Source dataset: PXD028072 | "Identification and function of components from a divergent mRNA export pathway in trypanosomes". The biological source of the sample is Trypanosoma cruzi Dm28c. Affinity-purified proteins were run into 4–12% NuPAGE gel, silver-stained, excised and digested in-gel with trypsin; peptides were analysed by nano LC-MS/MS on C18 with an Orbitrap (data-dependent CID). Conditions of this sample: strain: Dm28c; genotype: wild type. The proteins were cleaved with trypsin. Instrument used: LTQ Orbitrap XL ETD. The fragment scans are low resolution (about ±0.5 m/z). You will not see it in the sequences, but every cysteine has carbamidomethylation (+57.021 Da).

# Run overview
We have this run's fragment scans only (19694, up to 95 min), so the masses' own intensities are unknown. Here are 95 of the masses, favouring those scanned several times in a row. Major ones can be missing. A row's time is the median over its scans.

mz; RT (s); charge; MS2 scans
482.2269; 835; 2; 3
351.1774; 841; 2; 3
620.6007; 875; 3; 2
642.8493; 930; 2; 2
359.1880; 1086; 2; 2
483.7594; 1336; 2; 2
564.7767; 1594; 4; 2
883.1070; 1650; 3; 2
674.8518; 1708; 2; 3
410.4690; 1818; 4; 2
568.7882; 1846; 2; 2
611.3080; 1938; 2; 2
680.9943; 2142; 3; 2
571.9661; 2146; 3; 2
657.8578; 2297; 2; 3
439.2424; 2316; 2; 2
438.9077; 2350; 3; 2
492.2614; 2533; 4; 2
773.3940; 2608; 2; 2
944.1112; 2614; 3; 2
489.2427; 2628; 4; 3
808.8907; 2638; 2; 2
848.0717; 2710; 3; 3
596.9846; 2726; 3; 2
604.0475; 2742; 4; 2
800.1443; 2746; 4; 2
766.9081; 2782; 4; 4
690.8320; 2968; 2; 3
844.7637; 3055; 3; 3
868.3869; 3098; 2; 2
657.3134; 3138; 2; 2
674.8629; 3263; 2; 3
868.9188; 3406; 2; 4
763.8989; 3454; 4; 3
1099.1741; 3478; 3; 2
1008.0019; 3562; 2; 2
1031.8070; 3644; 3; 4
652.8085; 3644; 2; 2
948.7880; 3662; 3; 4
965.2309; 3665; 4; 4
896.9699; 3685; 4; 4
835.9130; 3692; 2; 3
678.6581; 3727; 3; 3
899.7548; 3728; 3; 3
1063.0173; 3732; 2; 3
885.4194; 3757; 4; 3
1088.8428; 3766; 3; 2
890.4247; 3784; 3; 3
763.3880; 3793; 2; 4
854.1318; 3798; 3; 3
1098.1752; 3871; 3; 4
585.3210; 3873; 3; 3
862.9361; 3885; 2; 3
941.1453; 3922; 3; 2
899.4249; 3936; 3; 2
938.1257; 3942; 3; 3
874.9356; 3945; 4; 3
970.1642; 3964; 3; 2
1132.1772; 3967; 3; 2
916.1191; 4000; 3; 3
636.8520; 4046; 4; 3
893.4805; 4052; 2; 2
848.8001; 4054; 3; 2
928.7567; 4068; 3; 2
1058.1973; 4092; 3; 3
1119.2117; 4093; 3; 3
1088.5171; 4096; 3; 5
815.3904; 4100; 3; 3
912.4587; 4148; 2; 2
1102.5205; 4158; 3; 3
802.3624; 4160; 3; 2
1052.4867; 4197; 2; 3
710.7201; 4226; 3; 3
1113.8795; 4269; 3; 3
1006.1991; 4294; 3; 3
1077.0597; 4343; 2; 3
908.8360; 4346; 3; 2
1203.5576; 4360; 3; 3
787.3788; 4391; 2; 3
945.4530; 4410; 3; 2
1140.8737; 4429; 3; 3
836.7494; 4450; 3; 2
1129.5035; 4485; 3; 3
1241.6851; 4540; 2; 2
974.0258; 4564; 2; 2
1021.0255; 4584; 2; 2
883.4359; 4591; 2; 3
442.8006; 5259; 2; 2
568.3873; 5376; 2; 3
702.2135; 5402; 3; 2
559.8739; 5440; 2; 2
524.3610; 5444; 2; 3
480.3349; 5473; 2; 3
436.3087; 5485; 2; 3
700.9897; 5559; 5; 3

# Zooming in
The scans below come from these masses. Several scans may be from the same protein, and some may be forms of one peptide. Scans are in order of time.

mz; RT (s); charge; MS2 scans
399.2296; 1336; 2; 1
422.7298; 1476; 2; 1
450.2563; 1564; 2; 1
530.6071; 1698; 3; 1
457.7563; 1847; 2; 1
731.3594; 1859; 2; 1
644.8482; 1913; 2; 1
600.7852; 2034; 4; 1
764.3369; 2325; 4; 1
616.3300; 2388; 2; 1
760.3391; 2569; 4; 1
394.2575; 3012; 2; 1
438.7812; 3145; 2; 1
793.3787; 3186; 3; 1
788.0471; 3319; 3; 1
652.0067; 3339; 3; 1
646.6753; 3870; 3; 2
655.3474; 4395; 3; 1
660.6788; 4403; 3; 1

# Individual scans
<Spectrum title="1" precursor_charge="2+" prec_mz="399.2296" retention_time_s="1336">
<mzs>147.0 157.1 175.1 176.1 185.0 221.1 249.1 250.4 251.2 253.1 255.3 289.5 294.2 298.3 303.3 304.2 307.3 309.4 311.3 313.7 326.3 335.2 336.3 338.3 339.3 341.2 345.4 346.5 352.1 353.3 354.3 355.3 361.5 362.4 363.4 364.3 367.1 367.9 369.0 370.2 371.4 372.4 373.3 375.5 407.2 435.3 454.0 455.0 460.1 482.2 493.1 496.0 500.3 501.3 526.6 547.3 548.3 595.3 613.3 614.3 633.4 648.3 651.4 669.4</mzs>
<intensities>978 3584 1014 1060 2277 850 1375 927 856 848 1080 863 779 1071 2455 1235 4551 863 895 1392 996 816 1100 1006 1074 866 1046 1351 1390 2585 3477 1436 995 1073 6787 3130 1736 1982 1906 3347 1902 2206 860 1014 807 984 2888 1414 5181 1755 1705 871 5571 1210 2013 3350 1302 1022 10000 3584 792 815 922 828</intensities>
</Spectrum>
Fragment assignments: [(147.0, "y(1)"), (157.1, "a(2)"), (185.0, "b(2)"), (298.3, "b(3)"), (307.3, "y(5) 2+"), (363.4, "y(3)"), (435.3, "b(4)"), (500.3, "y(4)"), (501.3, "y(4) isotope"), (613.3, "y(5)"), (614.3, "y(5) isotope"), (633.4, "b(6)-H2O"), (651.4, "b(6)")]
Possible sequences: {"ALLHSEK": "probable"}
From: Histidine ammonia-lyase (C4B63_63g35, A0A2V2UYJ3)

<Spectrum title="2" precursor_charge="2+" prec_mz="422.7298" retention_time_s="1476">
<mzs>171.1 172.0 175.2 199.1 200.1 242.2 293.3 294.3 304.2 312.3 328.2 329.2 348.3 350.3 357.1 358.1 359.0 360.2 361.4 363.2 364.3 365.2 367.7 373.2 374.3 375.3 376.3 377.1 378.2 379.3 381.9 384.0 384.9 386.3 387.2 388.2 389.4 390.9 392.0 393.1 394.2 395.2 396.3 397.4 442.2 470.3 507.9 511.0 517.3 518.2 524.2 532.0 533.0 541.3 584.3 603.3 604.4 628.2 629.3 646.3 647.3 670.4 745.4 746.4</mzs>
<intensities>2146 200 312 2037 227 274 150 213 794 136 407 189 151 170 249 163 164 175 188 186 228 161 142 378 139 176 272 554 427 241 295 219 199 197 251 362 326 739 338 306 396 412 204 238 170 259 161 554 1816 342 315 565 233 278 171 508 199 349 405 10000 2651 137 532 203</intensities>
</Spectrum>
Fragment assignments: [(171.1, "a(2)"), (175.2, "y(1)"), (199.1, "b(2)"), (304.2, "y(2)"), (328.2, "b(3)"), (373.2, "y(6) 2+"), (517.3, "y(4)"), (518.2, "y(4) isotope"), (524.2, "b(5)-NH3"), (541.3, "b(5)"), (629.3, "y(5)-NH3"), (646.3, "y(5)"), (647.3, "y(5) isotope"), (745.4, "y(6)"), (746.4, "y(6) isotope")]
Possible sequences: {"VVENVER": "confident"}
From: Histidine ammonia-lyase (C4B63_63g35, A0A2V2UYJ3)

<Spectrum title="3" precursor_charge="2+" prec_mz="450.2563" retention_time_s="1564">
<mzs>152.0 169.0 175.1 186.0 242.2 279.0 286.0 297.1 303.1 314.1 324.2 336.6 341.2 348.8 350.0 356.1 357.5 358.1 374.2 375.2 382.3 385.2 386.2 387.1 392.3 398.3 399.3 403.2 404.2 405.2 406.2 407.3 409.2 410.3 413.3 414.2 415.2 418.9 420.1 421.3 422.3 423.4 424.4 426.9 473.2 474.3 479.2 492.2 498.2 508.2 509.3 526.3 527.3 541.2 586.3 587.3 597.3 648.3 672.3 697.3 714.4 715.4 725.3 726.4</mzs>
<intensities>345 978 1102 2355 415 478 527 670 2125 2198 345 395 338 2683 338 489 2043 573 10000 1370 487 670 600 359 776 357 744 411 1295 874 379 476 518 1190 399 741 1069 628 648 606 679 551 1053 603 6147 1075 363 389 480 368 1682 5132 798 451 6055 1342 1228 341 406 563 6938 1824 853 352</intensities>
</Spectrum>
Fragment assignments: [(169.0, "b(2)-NH3"), (175.1, "y(1)"), (186.0, "b(2)"), (297.1, "b(3)-NH3"), (303.1, "y(2)"), (314.1, "b(3)"), (356.1, "y(3)-H2O"), (374.2, "y(3)"), (375.2, "y(3) isotope"), (409.2, "b(4)-H2O"), (410.3, "b(4)-NH3"), (473.2, "y(4)"), (474.3, "y(4) isotope"), (498.2, "a(5)"), (508.2, "b(5)-H2O"), (509.3, "b(5)-NH3"), (526.3, "b(5)"), (527.3, "b(5) isotope"), (586.3, "y(5)"), (587.3, "y(5) isotope"), (597.3, "b(6)"), (714.4, "y(6)"), (715.4, "y(6) isotope"), (725.3, "b(7)"), (726.4, "b(7) isotope")]
Possible sequences: {"GQQLVAQR": "confident"}
From: Histidine ammonia-lyase (C4B63_63g35, A0A2V2UYJ3)

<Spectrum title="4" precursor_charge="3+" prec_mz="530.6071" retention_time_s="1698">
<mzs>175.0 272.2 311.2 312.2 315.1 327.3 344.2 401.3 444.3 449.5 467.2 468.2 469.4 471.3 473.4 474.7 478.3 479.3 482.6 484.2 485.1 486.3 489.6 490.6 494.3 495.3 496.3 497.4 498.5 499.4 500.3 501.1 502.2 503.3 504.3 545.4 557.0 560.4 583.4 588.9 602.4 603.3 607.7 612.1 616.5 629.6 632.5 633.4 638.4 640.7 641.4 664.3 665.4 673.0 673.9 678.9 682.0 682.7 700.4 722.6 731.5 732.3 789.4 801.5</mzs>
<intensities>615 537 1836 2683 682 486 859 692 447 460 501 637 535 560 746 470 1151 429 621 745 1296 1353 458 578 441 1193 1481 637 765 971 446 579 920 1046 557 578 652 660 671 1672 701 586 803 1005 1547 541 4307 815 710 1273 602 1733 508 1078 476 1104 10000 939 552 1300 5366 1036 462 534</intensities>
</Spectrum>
Fragment assignments: [(315.1, "y(3)"), (327.3, "b(3)"), (401.3, "y(7) 2+"), (471.3, "b(5)"), (478.3, "y(4)"), (479.3, "y(4) isotope"), (560.4, "y(10) 2+"), (588.9, "y(11) 2+"), (632.5, "y(12) 2+"), (638.4, "b(12) 2+"), (664.3, "y(6)"), (665.4, "y(6) isotope"), (673.0, "y(13)-H2O 2+"), (682.0, "y(13) 2+"), (722.6, "b(14) 2+ or y(14)-H2O 2+"), (731.5, "y(14) 2+"), (789.4, "b(8)"), (801.5, "y(7)")]
Possible sequences: {"KVVSGGNFHGEYPAK": "confident"}
From: Histidine ammonia-lyase (C4B63_63g35, A0A2V2UYJ3)

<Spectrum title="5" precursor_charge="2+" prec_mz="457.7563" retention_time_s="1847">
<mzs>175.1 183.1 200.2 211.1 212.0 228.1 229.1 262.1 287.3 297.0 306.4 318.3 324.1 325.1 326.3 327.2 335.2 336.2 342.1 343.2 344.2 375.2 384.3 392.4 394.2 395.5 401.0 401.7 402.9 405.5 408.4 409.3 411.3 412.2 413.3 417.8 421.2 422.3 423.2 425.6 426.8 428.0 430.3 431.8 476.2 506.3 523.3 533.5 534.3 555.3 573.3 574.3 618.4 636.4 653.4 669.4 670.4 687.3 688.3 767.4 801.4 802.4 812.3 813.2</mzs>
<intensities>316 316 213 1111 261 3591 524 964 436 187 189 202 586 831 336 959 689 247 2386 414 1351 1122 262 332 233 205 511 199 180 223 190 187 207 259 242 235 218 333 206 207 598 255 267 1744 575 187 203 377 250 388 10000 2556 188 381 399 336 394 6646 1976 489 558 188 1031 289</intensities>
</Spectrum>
Fragment assignments: [(175.1, "y(1)"), (200.2, "a(2)"), (211.1, "b(2)-NH3"), (228.1, "b(2)"), (262.1, "y(2)"), (324.1, "b(3)-H2O"), (325.1, "b(3)-NH3"), (342.1, "b(3)"), (344.2, "y(6) 2+"), (375.2, "y(3)"), (421.2, "b(4)-H2O"), (476.2, "y(4)"), (523.3, "b(5)-NH3"), (555.3, "y(5)-H2O"), (573.3, "y(5)"), (574.3, "y(5) isotope"), (653.4, "b(6)"), (669.4, "y(6)-H2O"), (670.4, "y(6)-NH3"), (687.3, "y(6)"), (688.3, "y(6) isotope"), (801.4, "y(7)"), (802.4, "y(7) isotope")]
Possible sequences: {"LNNPTLSR": "confident"}
From: Histidine ammonia-lyase (C4B63_63g35, A0A2V2UYJ3)

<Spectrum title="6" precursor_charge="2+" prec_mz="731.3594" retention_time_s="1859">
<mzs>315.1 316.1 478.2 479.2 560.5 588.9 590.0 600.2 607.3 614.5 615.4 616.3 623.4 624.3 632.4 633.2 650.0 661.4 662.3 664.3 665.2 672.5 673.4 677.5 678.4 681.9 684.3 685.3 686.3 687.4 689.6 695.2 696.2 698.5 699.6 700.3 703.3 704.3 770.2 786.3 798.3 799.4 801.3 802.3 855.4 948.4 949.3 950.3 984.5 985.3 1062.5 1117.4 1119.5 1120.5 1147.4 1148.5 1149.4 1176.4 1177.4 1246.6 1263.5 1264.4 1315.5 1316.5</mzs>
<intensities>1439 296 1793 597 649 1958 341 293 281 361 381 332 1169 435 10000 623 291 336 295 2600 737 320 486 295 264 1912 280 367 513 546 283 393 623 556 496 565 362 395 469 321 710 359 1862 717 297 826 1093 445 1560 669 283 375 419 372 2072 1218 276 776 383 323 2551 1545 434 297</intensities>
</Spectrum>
Against scan 4, this peptide measures about 128.10 Da lighter. Shared peaks include that scan's y(3), y(4), y(6), y(7), y(11) 2+, y(12) 2+ and y(13) 2+. Moved by the same mass: scan 4's b(8) to 661.4 (b(7) here).
Fragment assignments: [(315.1, "y(3)"), (478.2, "y(4)"), (479.2, "y(4) isotope"), (588.9, "y(11) 2+"), (607.3, "y(5)"), (623.4, "y(12)-H2O 2+"), (632.4, "y(12) 2+"), (661.4, "b(7)"), (664.3, "y(6)"), (665.2, "y(6) isotope"), (681.9, "y(13) 2+"), (798.3, "b(8)"), (799.4, "b(8) isotope"), (801.3, "y(7)"), (802.3, "y(7) isotope"), (855.4, "b(9)"), (948.4, "y(8)"), (984.5, "b(10)"), (985.3, "b(10) isotope"), (1062.5, "y(9)"), (1147.4, "b(11)"), (1148.5, "b(11) isotope"), (1176.4, "y(11)"), (1177.4, "y(11) isotope"), (1246.6, "y(12)-NH3"), (1263.5, "y(12)"), (1264.4, "y(12) isotope"), (1315.5, "b(13)"), (1316.5, "b(13) isotope")]
Possible sequences: {"VVSGGNFHGEYPAK": "confident"}
From: Histidine ammonia-lyase (C4B63_63g35, A0A2V2UYJ3)

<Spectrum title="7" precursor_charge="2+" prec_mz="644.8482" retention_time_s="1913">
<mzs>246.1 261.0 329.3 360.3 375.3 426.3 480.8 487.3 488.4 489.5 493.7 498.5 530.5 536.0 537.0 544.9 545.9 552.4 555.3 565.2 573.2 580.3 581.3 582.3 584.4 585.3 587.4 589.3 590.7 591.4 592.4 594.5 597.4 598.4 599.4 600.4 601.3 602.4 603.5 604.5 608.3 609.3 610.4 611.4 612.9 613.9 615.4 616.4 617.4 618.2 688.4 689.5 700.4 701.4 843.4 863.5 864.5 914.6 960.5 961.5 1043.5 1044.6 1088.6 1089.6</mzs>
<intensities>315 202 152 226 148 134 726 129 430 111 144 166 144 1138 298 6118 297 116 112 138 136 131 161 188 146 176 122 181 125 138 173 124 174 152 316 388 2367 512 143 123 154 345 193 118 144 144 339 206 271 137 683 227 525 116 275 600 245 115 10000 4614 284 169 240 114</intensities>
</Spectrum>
Fragment assignments: [(246.1, "y(2)"), (480.8, "y(8) 2+"), (536.0, "y(9)-H2O 2+"), (544.9, "y(9) 2+"), (601.3, "y(5)"), (602.4, "y(5) isotope"), (688.4, "b(6)"), (689.5, "b(6) isotope"), (700.4, "y(6)"), (701.4, "y(6) isotope"), (863.5, "y(7)"), (864.5, "y(7) isotope"), (960.5, "y(8)"), (961.5, "y(8) isotope"), (1043.5, "b(9)"), (1044.6, "b(9) isotope"), (1088.6, "y(9)"), (1089.6, "y(9) isotope")]
Possible sequences: {"TVKPYVPEEAR": "confident"}
From: Histidine ammonia-lyase (C4B63_63g35, A0A2V2UYJ3)

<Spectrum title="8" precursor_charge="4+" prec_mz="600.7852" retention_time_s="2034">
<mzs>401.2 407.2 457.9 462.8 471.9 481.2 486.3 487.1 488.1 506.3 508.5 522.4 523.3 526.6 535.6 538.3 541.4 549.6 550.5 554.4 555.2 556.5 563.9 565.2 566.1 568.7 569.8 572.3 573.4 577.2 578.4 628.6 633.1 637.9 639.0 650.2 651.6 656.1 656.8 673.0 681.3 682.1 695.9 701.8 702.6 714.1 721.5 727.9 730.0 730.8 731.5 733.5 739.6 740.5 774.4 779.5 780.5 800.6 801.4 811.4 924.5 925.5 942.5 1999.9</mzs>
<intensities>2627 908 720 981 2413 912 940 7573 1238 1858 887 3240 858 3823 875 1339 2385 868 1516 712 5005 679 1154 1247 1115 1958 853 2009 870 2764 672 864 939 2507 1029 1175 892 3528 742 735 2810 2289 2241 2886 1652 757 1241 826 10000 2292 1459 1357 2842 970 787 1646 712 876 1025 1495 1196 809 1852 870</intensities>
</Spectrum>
Fragment assignments: [(401.2, "y(7) 2+"), (407.2, "a(4)"), (471.9, "b(8) 2+"), (487.1, "y(13) 3+"), (506.3, "y(4)"), (522.4, "b(5)"), (523.3, "b(5) isotope"), (541.4, "y(14) 3+"), (555.2, "b(10)-H2O 2+ or b(10)-NH3 2+"), (572.3, "y(10) 2+"), (577.2, "y(5)"), (578.4, "y(5) isotope"), (637.9, "y(11) 2+"), (651.6, "b(6)"), (656.1, "y(17) 3+"), (681.3, "y(12) 2+"), (701.8, "y(18) 3+"), (714.1, "y(6)"), (730.0, "y(13) 2+"), (739.6, "y(19) 3+"), (779.5, "b(7)"), (780.5, "b(7) isotope"), (800.6, "b(14) 2+"), (801.4, "y(7)"), (811.4, "y(14) 2+"), (924.5, "b(8)-H2O"), (925.5, "b(8)-H2O isotope"), (942.5, "b(8)")]
Possible sequences: {"ALLHSEKYPSMVNESHANCGR": "confident"}
From: Histidine ammonia-lyase (C4B63_63g35, A0A2V2UYJ3)

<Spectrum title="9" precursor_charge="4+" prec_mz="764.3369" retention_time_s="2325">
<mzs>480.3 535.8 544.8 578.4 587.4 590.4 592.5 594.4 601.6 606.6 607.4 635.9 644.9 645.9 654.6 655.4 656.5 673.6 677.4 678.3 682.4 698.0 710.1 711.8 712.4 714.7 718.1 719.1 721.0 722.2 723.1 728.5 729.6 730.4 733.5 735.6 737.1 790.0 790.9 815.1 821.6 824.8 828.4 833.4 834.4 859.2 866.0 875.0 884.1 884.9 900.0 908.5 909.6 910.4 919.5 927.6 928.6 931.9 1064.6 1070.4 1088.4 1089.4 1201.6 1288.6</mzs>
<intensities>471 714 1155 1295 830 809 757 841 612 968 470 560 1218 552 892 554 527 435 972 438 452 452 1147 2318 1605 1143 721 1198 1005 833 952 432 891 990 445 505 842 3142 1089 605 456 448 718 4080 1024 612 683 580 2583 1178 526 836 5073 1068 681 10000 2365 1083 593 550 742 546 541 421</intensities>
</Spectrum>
Fragment assignments: [(480.3, "y(4)"), (544.8, "b(10) 2+"), (590.4, "y(11) 2+"), (594.4, "y(6)"), (644.9, "b(12) 2+"), (719.1, "y(13) 2+"), (728.5, "b(6)"), (790.0, "y(15) 2+"), (828.4, "y(8)"), (833.4, "y(16) 2+"), (884.1, "y(17) 2+"), (927.6, "y(9) or y(18) 2+"), (1070.4, "b(10)-H2O"), (1088.4, "b(10)"), (1089.4, "b(10) isotope"), (1201.6, "b(11)"), (1288.6, "b(12)")]
Possible sequences: {"VYCHPASADSISTSAAQEDHVSM(ox)GGFSAR": "confident"}
From: Histidine ammonia-lyase (C4B63_63g35, A0A2V2UYJ3)

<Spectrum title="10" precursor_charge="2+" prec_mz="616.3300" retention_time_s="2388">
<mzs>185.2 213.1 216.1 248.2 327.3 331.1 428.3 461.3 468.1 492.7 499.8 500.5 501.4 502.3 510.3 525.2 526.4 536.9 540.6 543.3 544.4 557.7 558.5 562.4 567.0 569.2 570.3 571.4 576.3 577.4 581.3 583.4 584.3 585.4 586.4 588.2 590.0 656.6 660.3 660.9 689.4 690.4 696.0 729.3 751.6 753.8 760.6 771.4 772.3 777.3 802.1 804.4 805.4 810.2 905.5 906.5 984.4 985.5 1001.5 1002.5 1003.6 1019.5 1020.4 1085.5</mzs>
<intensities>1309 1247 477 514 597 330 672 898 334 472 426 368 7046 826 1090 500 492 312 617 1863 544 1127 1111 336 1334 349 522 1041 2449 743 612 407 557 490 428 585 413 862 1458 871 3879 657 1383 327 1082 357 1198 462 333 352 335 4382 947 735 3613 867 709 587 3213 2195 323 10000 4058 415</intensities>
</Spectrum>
Fragment assignments: [(185.2, "a(2)"), (213.1, "b(2)"), (248.2, "y(2)"), (327.3, "b(3)"), (428.3, "b(4)"), (461.3, "y(4)"), (501.4, "y(9)-H2O 2+"), (510.3, "y(9) 2+"), (525.2, "b(5)-H2O"), (543.3, "b(5)"), (544.4, "b(5) isotope"), (567.0, "y(10) 2+"), (576.3, "y(5)"), (577.4, "y(5) isotope"), (689.4, "y(6)"), (690.4, "y(6) isotope"), (771.4, "b(7)"), (804.4, "y(7)"), (805.4, "y(7) isotope"), (905.5, "y(8)"), (906.5, "y(8) isotope"), (984.4, "b(9)"), (1019.5, "y(9)"), (1020.4, "y(9) isotope"), (1085.5, "b(10)")]
Possible sequences: {"VINTDIDNVTK": "confident"}
From: Histidine ammonia-lyase (C4B63_63g35, A0A2V2UYJ3)

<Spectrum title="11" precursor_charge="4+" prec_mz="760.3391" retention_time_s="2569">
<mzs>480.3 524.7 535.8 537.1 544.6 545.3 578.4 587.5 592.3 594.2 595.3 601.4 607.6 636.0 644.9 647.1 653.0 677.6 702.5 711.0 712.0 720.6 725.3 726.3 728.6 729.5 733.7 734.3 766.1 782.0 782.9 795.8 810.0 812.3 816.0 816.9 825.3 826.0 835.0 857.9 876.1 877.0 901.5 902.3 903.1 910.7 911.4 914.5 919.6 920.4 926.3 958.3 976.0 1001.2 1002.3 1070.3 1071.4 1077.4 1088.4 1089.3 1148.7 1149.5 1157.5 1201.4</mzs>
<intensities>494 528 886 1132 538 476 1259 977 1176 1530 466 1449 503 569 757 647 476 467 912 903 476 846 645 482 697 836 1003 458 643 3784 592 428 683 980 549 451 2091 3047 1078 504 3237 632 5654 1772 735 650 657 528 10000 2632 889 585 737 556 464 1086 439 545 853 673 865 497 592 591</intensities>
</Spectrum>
Relative to scan 9, the neutral mass is about 15.99 Da lighter. The peaks in common include that scan's b(10), b(11), y(4) and y(6). Shifted by that mass, divided by the ion's charge: scan 9's y(8) to 812.3, y(13) 2+ to 711.0, y(15) 2+ to 782.0, y(16) 2+ to 825.3, y(17) 2+ to 876.1.
Fragment assignments: [(480.3, "y(4)"), (537.1, "y(5)"), (594.2, "y(6)"), (595.3, "y(6) isotope"), (601.4, "b(11) 2+"), (711.0, "y(13) 2+"), (725.3, "y(7)"), (782.0, "y(15) 2+"), (812.3, "y(8)"), (825.3, "y(16) 2+"), (835.0, "b(24) 3+"), (876.1, "y(17) 2+"), (911.4, "y(9)"), (919.6, "y(18) 2+"), (976.0, "y(19) 2+"), (1001.2, "b(9)"), (1070.3, "b(10)-H2O"), (1071.4, "b(10)-H2O isotope"), (1088.4, "b(10)"), (1089.3, "b(10) isotope"), (1148.7, "b(22)-H2O 2+"), (1157.5, "b(22) 2+"), (1201.4, "b(11)")]
Possible sequences: {"VYCHPASADSISTSAAQEDHVSMGGFSAR": "confident"}
From: Histidine ammonia-lyase (C4B63_63g35, A0A2V2UYJ3)

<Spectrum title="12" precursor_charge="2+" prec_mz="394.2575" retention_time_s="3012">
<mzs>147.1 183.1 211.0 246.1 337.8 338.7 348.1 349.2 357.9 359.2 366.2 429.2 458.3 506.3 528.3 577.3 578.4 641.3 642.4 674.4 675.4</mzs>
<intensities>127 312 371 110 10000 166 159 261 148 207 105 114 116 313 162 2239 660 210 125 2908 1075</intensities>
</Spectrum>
Fragment assignments: [(147.1, "y(1)"), (183.1, "a(2)"), (211.0, "b(2)"), (246.1, "y(2)"), (337.8, "y(6) 2+"), (359.2, "y(3)"), (429.2, "b(4)"), (506.3, "y(4)"), (577.3, "y(5)"), (578.4, "y(5) isotope"), (641.3, "b(6)"), (674.4, "y(6)"), (675.4, "y(6) isotope")]
Possible sequences: {"LPAFLVK": "confident"}
From: Histidine ammonia-lyase (C4B63_63g35, A0A2V2UYJ3)

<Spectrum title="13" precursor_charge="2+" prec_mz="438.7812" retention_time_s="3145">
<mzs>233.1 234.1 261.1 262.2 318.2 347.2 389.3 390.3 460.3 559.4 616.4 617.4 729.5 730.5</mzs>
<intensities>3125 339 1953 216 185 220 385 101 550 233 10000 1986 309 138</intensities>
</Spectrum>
Fragment assignments: [(233.1, "a(2)"), (261.1, "b(2)"), (318.2, "b(3)"), (347.2, "y(3)"), (389.3, "a(4)"), (460.3, "y(4)"), (559.4, "y(5)"), (616.4, "y(6)"), (617.4, "y(6) isotope"), (729.5, "y(7)")]
Possible sequences: {"FLGVLTVK": "confident"}
From: Histidine ammonia-lyase (C4B63_63g35, A0A2V2UYJ3)

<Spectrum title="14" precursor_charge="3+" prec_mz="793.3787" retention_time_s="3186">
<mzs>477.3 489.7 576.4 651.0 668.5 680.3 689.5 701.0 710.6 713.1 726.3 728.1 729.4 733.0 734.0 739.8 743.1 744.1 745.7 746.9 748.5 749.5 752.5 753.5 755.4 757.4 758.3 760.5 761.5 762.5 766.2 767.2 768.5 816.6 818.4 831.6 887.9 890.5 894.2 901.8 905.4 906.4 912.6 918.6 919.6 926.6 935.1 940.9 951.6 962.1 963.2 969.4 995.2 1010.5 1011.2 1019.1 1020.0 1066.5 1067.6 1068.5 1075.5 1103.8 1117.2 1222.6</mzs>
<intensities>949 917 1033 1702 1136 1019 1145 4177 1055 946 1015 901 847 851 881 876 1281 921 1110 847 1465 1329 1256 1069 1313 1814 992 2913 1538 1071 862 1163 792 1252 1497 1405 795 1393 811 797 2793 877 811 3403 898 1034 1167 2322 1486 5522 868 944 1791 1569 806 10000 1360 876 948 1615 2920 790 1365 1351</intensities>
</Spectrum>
Fragment assignments: [(477.3, "y(4)"), (576.4, "y(5)"), (651.0, "y(12) 2+"), (689.5, "y(6)"), (743.1, "y(14) 2+"), (760.5, "y(7)"), (761.5, "y(7) isotope"), (816.6, "y(15) 2+"), (831.6, "y(8)"), (901.8, "b(18) 2+"), (918.6, "y(17) 2+"), (951.6, "b(19) 2+"), (962.1, "y(18) 2+"), (995.2, "b(20) 2+"), (1019.1, "y(19) 2+"), (1075.5, "y(20) 2+")]
Possible sequences: {"NGGLNSGFM(ox)IAHCTAAALVSENK": "confident"}
From: Histidine ammonia-lyase (C4B63_63g35, A0A2V2UYJ3)

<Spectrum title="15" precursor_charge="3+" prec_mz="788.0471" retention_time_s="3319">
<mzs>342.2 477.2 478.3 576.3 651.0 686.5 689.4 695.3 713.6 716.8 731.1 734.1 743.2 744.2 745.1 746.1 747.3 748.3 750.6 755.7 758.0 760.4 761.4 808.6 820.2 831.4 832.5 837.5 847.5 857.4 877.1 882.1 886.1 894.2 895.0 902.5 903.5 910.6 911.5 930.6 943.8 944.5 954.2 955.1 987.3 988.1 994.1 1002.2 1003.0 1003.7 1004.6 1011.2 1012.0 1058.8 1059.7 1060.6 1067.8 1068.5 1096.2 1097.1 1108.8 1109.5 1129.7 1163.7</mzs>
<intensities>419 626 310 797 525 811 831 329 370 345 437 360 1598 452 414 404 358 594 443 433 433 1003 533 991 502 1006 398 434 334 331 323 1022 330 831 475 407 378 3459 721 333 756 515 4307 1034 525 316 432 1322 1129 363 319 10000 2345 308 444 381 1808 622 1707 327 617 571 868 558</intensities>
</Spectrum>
Against scan 14, the neutral mass is about 15.99 Da lighter. Recurring here: that scan's y(4), y(5), y(6), y(7), y(8) and y(14) 2+. Shifted by that mass, divided by the ion's charge: scan 14's b(18) 2+ to 894.2, y(15) 2+ to 808.6, y(17) 2+ to 910.6, y(18) 2+ to 954.2, y(19) 2+ to 1011.2.
Fragment assignments: [(342.2, "b(4)"), (477.2, "y(4)"), (576.3, "y(5)"), (686.5, "y(13) 2+"), (689.4, "y(6)"), (743.2, "y(14) 2+"), (760.4, "y(7)"), (761.4, "y(7) isotope"), (808.6, "y(15) 2+"), (831.4, "y(8)"), (832.5, "y(8) isotope"), (837.5, "b(17) 2+"), (882.1, "y(16) 2+"), (894.2, "b(18) 2+"), (902.5, "y(9)"), (910.6, "y(17) 2+"), (954.2, "y(18) 2+"), (1003.7, "y(10)"), (1011.2, "y(19) 2+"), (1067.8, "y(20) 2+"), (1096.2, "y(21) 2+"), (1163.7, "y(11)")]
Possible sequences: {"NGGLNSGFMIAHCTAAALVSENK": "confident"}
From: Histidine ammonia-lyase (C4B63_63g35, A0A2V2UYJ3)

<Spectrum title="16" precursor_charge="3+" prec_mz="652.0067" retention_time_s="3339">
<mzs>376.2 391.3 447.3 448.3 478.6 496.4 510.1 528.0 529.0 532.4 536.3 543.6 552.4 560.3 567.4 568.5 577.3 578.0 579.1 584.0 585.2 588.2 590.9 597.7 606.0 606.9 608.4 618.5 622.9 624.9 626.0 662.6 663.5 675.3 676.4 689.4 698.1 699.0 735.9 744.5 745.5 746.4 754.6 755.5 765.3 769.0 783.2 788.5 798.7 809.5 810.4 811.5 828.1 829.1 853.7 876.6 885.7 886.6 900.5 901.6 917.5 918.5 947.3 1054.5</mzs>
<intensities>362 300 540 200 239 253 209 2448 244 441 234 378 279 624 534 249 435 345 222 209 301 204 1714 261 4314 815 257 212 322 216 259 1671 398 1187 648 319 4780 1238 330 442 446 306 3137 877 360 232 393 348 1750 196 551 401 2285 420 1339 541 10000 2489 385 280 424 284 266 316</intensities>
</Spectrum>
Fragment assignments: [(391.3, "y(3)"), (447.3, "b(4)"), (448.3, "b(4) isotope"), (528.0, "y(9) 2+"), (560.3, "b(5)"), (590.9, "y(16) 3+"), (606.0, "y(11) 2+"), (618.5, "y(5)"), (662.6, "y(12) 2+"), (675.3, "y(6)"), (676.4, "y(6) isotope"), (698.1, "y(13) 2+"), (744.5, "b(7)"), (754.6, "y(14) 2+"), (788.5, "y(7)"), (828.1, "y(15) 2+"), (885.7, "y(16) 2+"), (917.5, "y(8)"), (918.5, "y(8) isotope"), (1054.5, "y(9)")]
Possible sequences: {"ALDM(ox)LAIGVHELGNISER": "confident"}
From: Histidine ammonia-lyase (C4B63_63g35, A0A2V2UYJ3)

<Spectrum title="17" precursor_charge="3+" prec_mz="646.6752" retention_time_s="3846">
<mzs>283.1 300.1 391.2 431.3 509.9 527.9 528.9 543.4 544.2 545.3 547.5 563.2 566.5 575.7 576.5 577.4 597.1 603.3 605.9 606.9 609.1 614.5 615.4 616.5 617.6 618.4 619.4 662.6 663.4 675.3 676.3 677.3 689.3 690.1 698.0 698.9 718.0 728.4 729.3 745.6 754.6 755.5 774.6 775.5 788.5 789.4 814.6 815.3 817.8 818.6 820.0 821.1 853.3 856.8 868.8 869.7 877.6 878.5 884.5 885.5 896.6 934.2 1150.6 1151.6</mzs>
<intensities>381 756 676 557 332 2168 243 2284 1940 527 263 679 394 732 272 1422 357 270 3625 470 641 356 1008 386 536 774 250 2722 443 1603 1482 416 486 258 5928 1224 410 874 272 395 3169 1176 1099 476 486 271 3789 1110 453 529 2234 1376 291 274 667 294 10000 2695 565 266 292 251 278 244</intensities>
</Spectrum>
Relative to scan 16, this peptide measures about 15.99 Da lighter. Recurring here: that scan's y(5), y(6), y(7), y(9) 2+, y(11) 2+, y(12) 2+, y(13) 2+ and y(14) 2+. Moved by the same mass, divided by the ion's charge: that scan's b(4) to 431.3, b(7) to 728.4, y(15) 2+ to 820.0, y(16) 2+ to 877.6.
Fragment assignments: [(300.1, "b(3)"), (391.2, "y(3)"), (431.3, "b(4)"), (527.9, "y(9) 2+"), (577.4, "y(10) 2+"), (605.9, "y(11) 2+"), (615.4, "b(6)"), (616.5, "b(6) isotope"), (618.4, "y(5)"), (619.4, "y(5) isotope"), (662.6, "y(12) 2+"), (675.3, "y(6)"), (698.0, "y(13) 2+"), (718.0, "b(14) 2+"), (728.4, "b(7)"), (729.3, "b(7) isotope"), (754.6, "y(14) 2+"), (774.6, "b(15) 2+"), (788.5, "y(7)"), (789.4, "y(7) isotope"), (820.0, "y(15) 2+"), (877.6, "y(16) 2+"), (884.5, "b(9)"), (885.5, "b(9) isotope"), (934.2, "y(17) 2+"), (1150.6, "b(11)"), (1151.6, "b(11) isotope")]
Possible sequences: {"ALDMLAIGVHELGNISER": "confident"}
From: Histidine ammonia-lyase (C4B63_63g35, A0A2V2UYJ3)

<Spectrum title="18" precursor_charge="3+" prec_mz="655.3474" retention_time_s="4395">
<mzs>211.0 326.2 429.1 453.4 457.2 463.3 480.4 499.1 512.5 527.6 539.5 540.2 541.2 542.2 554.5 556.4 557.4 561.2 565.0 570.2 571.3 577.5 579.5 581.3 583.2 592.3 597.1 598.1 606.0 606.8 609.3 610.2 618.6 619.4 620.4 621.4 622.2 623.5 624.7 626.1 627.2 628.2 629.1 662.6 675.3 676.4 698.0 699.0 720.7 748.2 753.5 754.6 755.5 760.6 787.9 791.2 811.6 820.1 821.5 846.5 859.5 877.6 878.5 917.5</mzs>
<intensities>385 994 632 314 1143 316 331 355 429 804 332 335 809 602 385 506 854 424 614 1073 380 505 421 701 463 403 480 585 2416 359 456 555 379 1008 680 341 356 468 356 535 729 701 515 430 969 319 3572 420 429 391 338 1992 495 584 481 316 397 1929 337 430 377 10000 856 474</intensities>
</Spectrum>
Against scan 17, the neutral mass is about 26.02 Da heavier. Recurring here: that scan's y(6), y(9) 2+, y(10) 2+, y(11) 2+, y(13) 2+, y(15) 2+ and y(16) 2+. Moved by the same mass: that scan's b(3) to 326.2, b(4) to 457.2.
Fragment assignments: [(211.0, "b(2)"), (326.2, "b(3)"), (457.2, "b(4)"), (527.6, "y(9) 2+"), (541.2, "y(15)-H2O 3+"), (570.2, "b(5)"), (571.3, "b(5) isotope"), (577.5, "y(10) 2+"), (606.0, "y(11) 2+"), (675.3, "y(6)"), (676.4, "y(6) isotope"), (698.0, "y(13) 2+"), (754.6, "y(14) 2+ or b(7)"), (820.1, "y(15) 2+"), (877.6, "y(16) 2+"), (917.5, "y(8)")]
Possible sequences: {"(+26)-ALDMLAIGVHELGNISER": "probable"}
From: Histidine ammonia-lyase (C4B63_63g35, A0A2V2UYJ3)

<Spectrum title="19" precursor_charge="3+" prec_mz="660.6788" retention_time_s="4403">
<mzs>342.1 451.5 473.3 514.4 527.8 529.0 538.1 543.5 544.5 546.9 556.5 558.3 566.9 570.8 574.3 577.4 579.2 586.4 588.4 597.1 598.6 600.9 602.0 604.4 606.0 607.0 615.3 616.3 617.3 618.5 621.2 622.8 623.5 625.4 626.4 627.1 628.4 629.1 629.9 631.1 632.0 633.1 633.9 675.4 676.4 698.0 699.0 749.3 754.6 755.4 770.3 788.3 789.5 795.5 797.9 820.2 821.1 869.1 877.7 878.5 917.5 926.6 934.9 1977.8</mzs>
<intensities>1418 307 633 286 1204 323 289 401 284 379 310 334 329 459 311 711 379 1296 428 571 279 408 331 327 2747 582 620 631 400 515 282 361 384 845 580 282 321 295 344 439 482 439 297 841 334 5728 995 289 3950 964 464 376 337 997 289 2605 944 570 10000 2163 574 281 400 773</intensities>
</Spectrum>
Against scan 17, this peptide measures about 42.01 Da heavier. The peaks in common include that scan's y(7), y(9) 2+, y(10) 2+, y(11) 2+, y(13) 2+, y(14) 2+, y(15) 2+ and y(16) 2+. Moved by the same mass, divided by the ion's charge: scan 17's b(3) to 342.1, b(4) to 473.3, b(9) to 926.6, b(15) 2+ to 795.5.
Fragment assignments: [(342.1, "b(3)"), (473.3, "b(4)"), (527.8, "y(9) 2+"), (577.4, "y(10) 2+"), (586.4, "b(5)"), (606.0, "y(11) 2+"), (618.5, "y(5)"), (675.4, "y(6)"), (676.4, "y(6) isotope"), (698.0, "y(13) 2+"), (754.6, "y(14) 2+"), (788.3, "y(7)"), (795.5, "b(15) 2+"), (820.2, "y(15) 2+"), (877.7, "y(16) 2+"), (917.5, "y(8)"), (926.6, "b(9)")]
Possible sequences: {"(ac)-ALDMLAIGVHELGNISER": "probable"}
From: Histidine ammonia-lyase (C4B63_63g35, A0A2V2UYJ3)

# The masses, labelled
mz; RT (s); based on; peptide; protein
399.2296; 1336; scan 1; ALLHSEK; Histidine ammonia-lyase (A0A2V2UYJ3)
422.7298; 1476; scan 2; VVENVER; Histidine ammonia-lyase (A0A2V2UYJ3)
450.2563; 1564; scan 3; GQQLVAQR; Histidine ammonia-lyase (A0A2V2UYJ3)
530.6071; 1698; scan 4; KVVSGGNFHGEYPAK; Histidine ammonia-lyase (A0A2V2UYJ3)
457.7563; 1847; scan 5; LNNPTLSR; Histidine ammonia-lyase (A0A2V2UYJ3)
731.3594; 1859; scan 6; VVSGGNFHGEYPAK; Histidine ammonia-lyase (A0A2V2UYJ3)
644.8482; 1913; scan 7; TVKPYVPEEAR; Histidine ammonia-lyase (A0A2V2UYJ3)
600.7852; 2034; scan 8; ALLHSEKYPSMVNESHANCGR; Histidine ammonia-lyase (A0A2V2UYJ3)
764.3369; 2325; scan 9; VYCHPASADSISTSAAQEDHVSM(ox)GGFSAR; Histidine ammonia-lyase (A0A2V2UYJ3)
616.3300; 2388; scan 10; VINTDIDNVTK; Histidine ammonia-lyase (A0A2V2UYJ3)
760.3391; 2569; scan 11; VYCHPASADSISTSAAQEDHVSMGGFSAR; Histidine ammonia-lyase (A0A2V2UYJ3)
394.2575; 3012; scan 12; LPAFLVK; Histidine ammonia-lyase (A0A2V2UYJ3)
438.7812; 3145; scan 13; FLGVLTVK; Histidine ammonia-lyase (A0A2V2UYJ3)
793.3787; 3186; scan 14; NGGLNSGFM(ox)IAHCTAAALVSENK; Histidine ammonia-lyase (A0A2V2UYJ3)
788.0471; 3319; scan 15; NGGLNSGFMIAHCTAAALVSENK; Histidine ammonia-lyase (A0A2V2UYJ3)
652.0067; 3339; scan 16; ALDM(ox)LAIGVHELGNISER; Histidine ammonia-lyase (A0A2V2UYJ3)
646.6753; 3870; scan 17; ALDMLAIGVHELGNISER; Histidine ammonia-lyase (A0A2V2UYJ3)
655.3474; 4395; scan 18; (+26)-ALDMLAIGVHELGNISER; Histidine ammonia-lyase (A0A2V2UYJ3)
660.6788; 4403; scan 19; (ac)-ALDMLAIGVHELGNISER; Histidine ammonia-lyase (A0A2V2UYJ3)

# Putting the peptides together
- Scans 1, 2, 3, 4, 5, 6, 7, 8, 9, 10, 11, 12, 13, 14, 15, 16, 17, 18 and 19: 14 peptides of Histidine ammonia-lyase (C4B63_63g35, A0A2V2UYJ3). These scans cover residues 251-258, 261-281, 329-361, 366-432, 437-443, 487-497 and 507-525 of its 534 residues.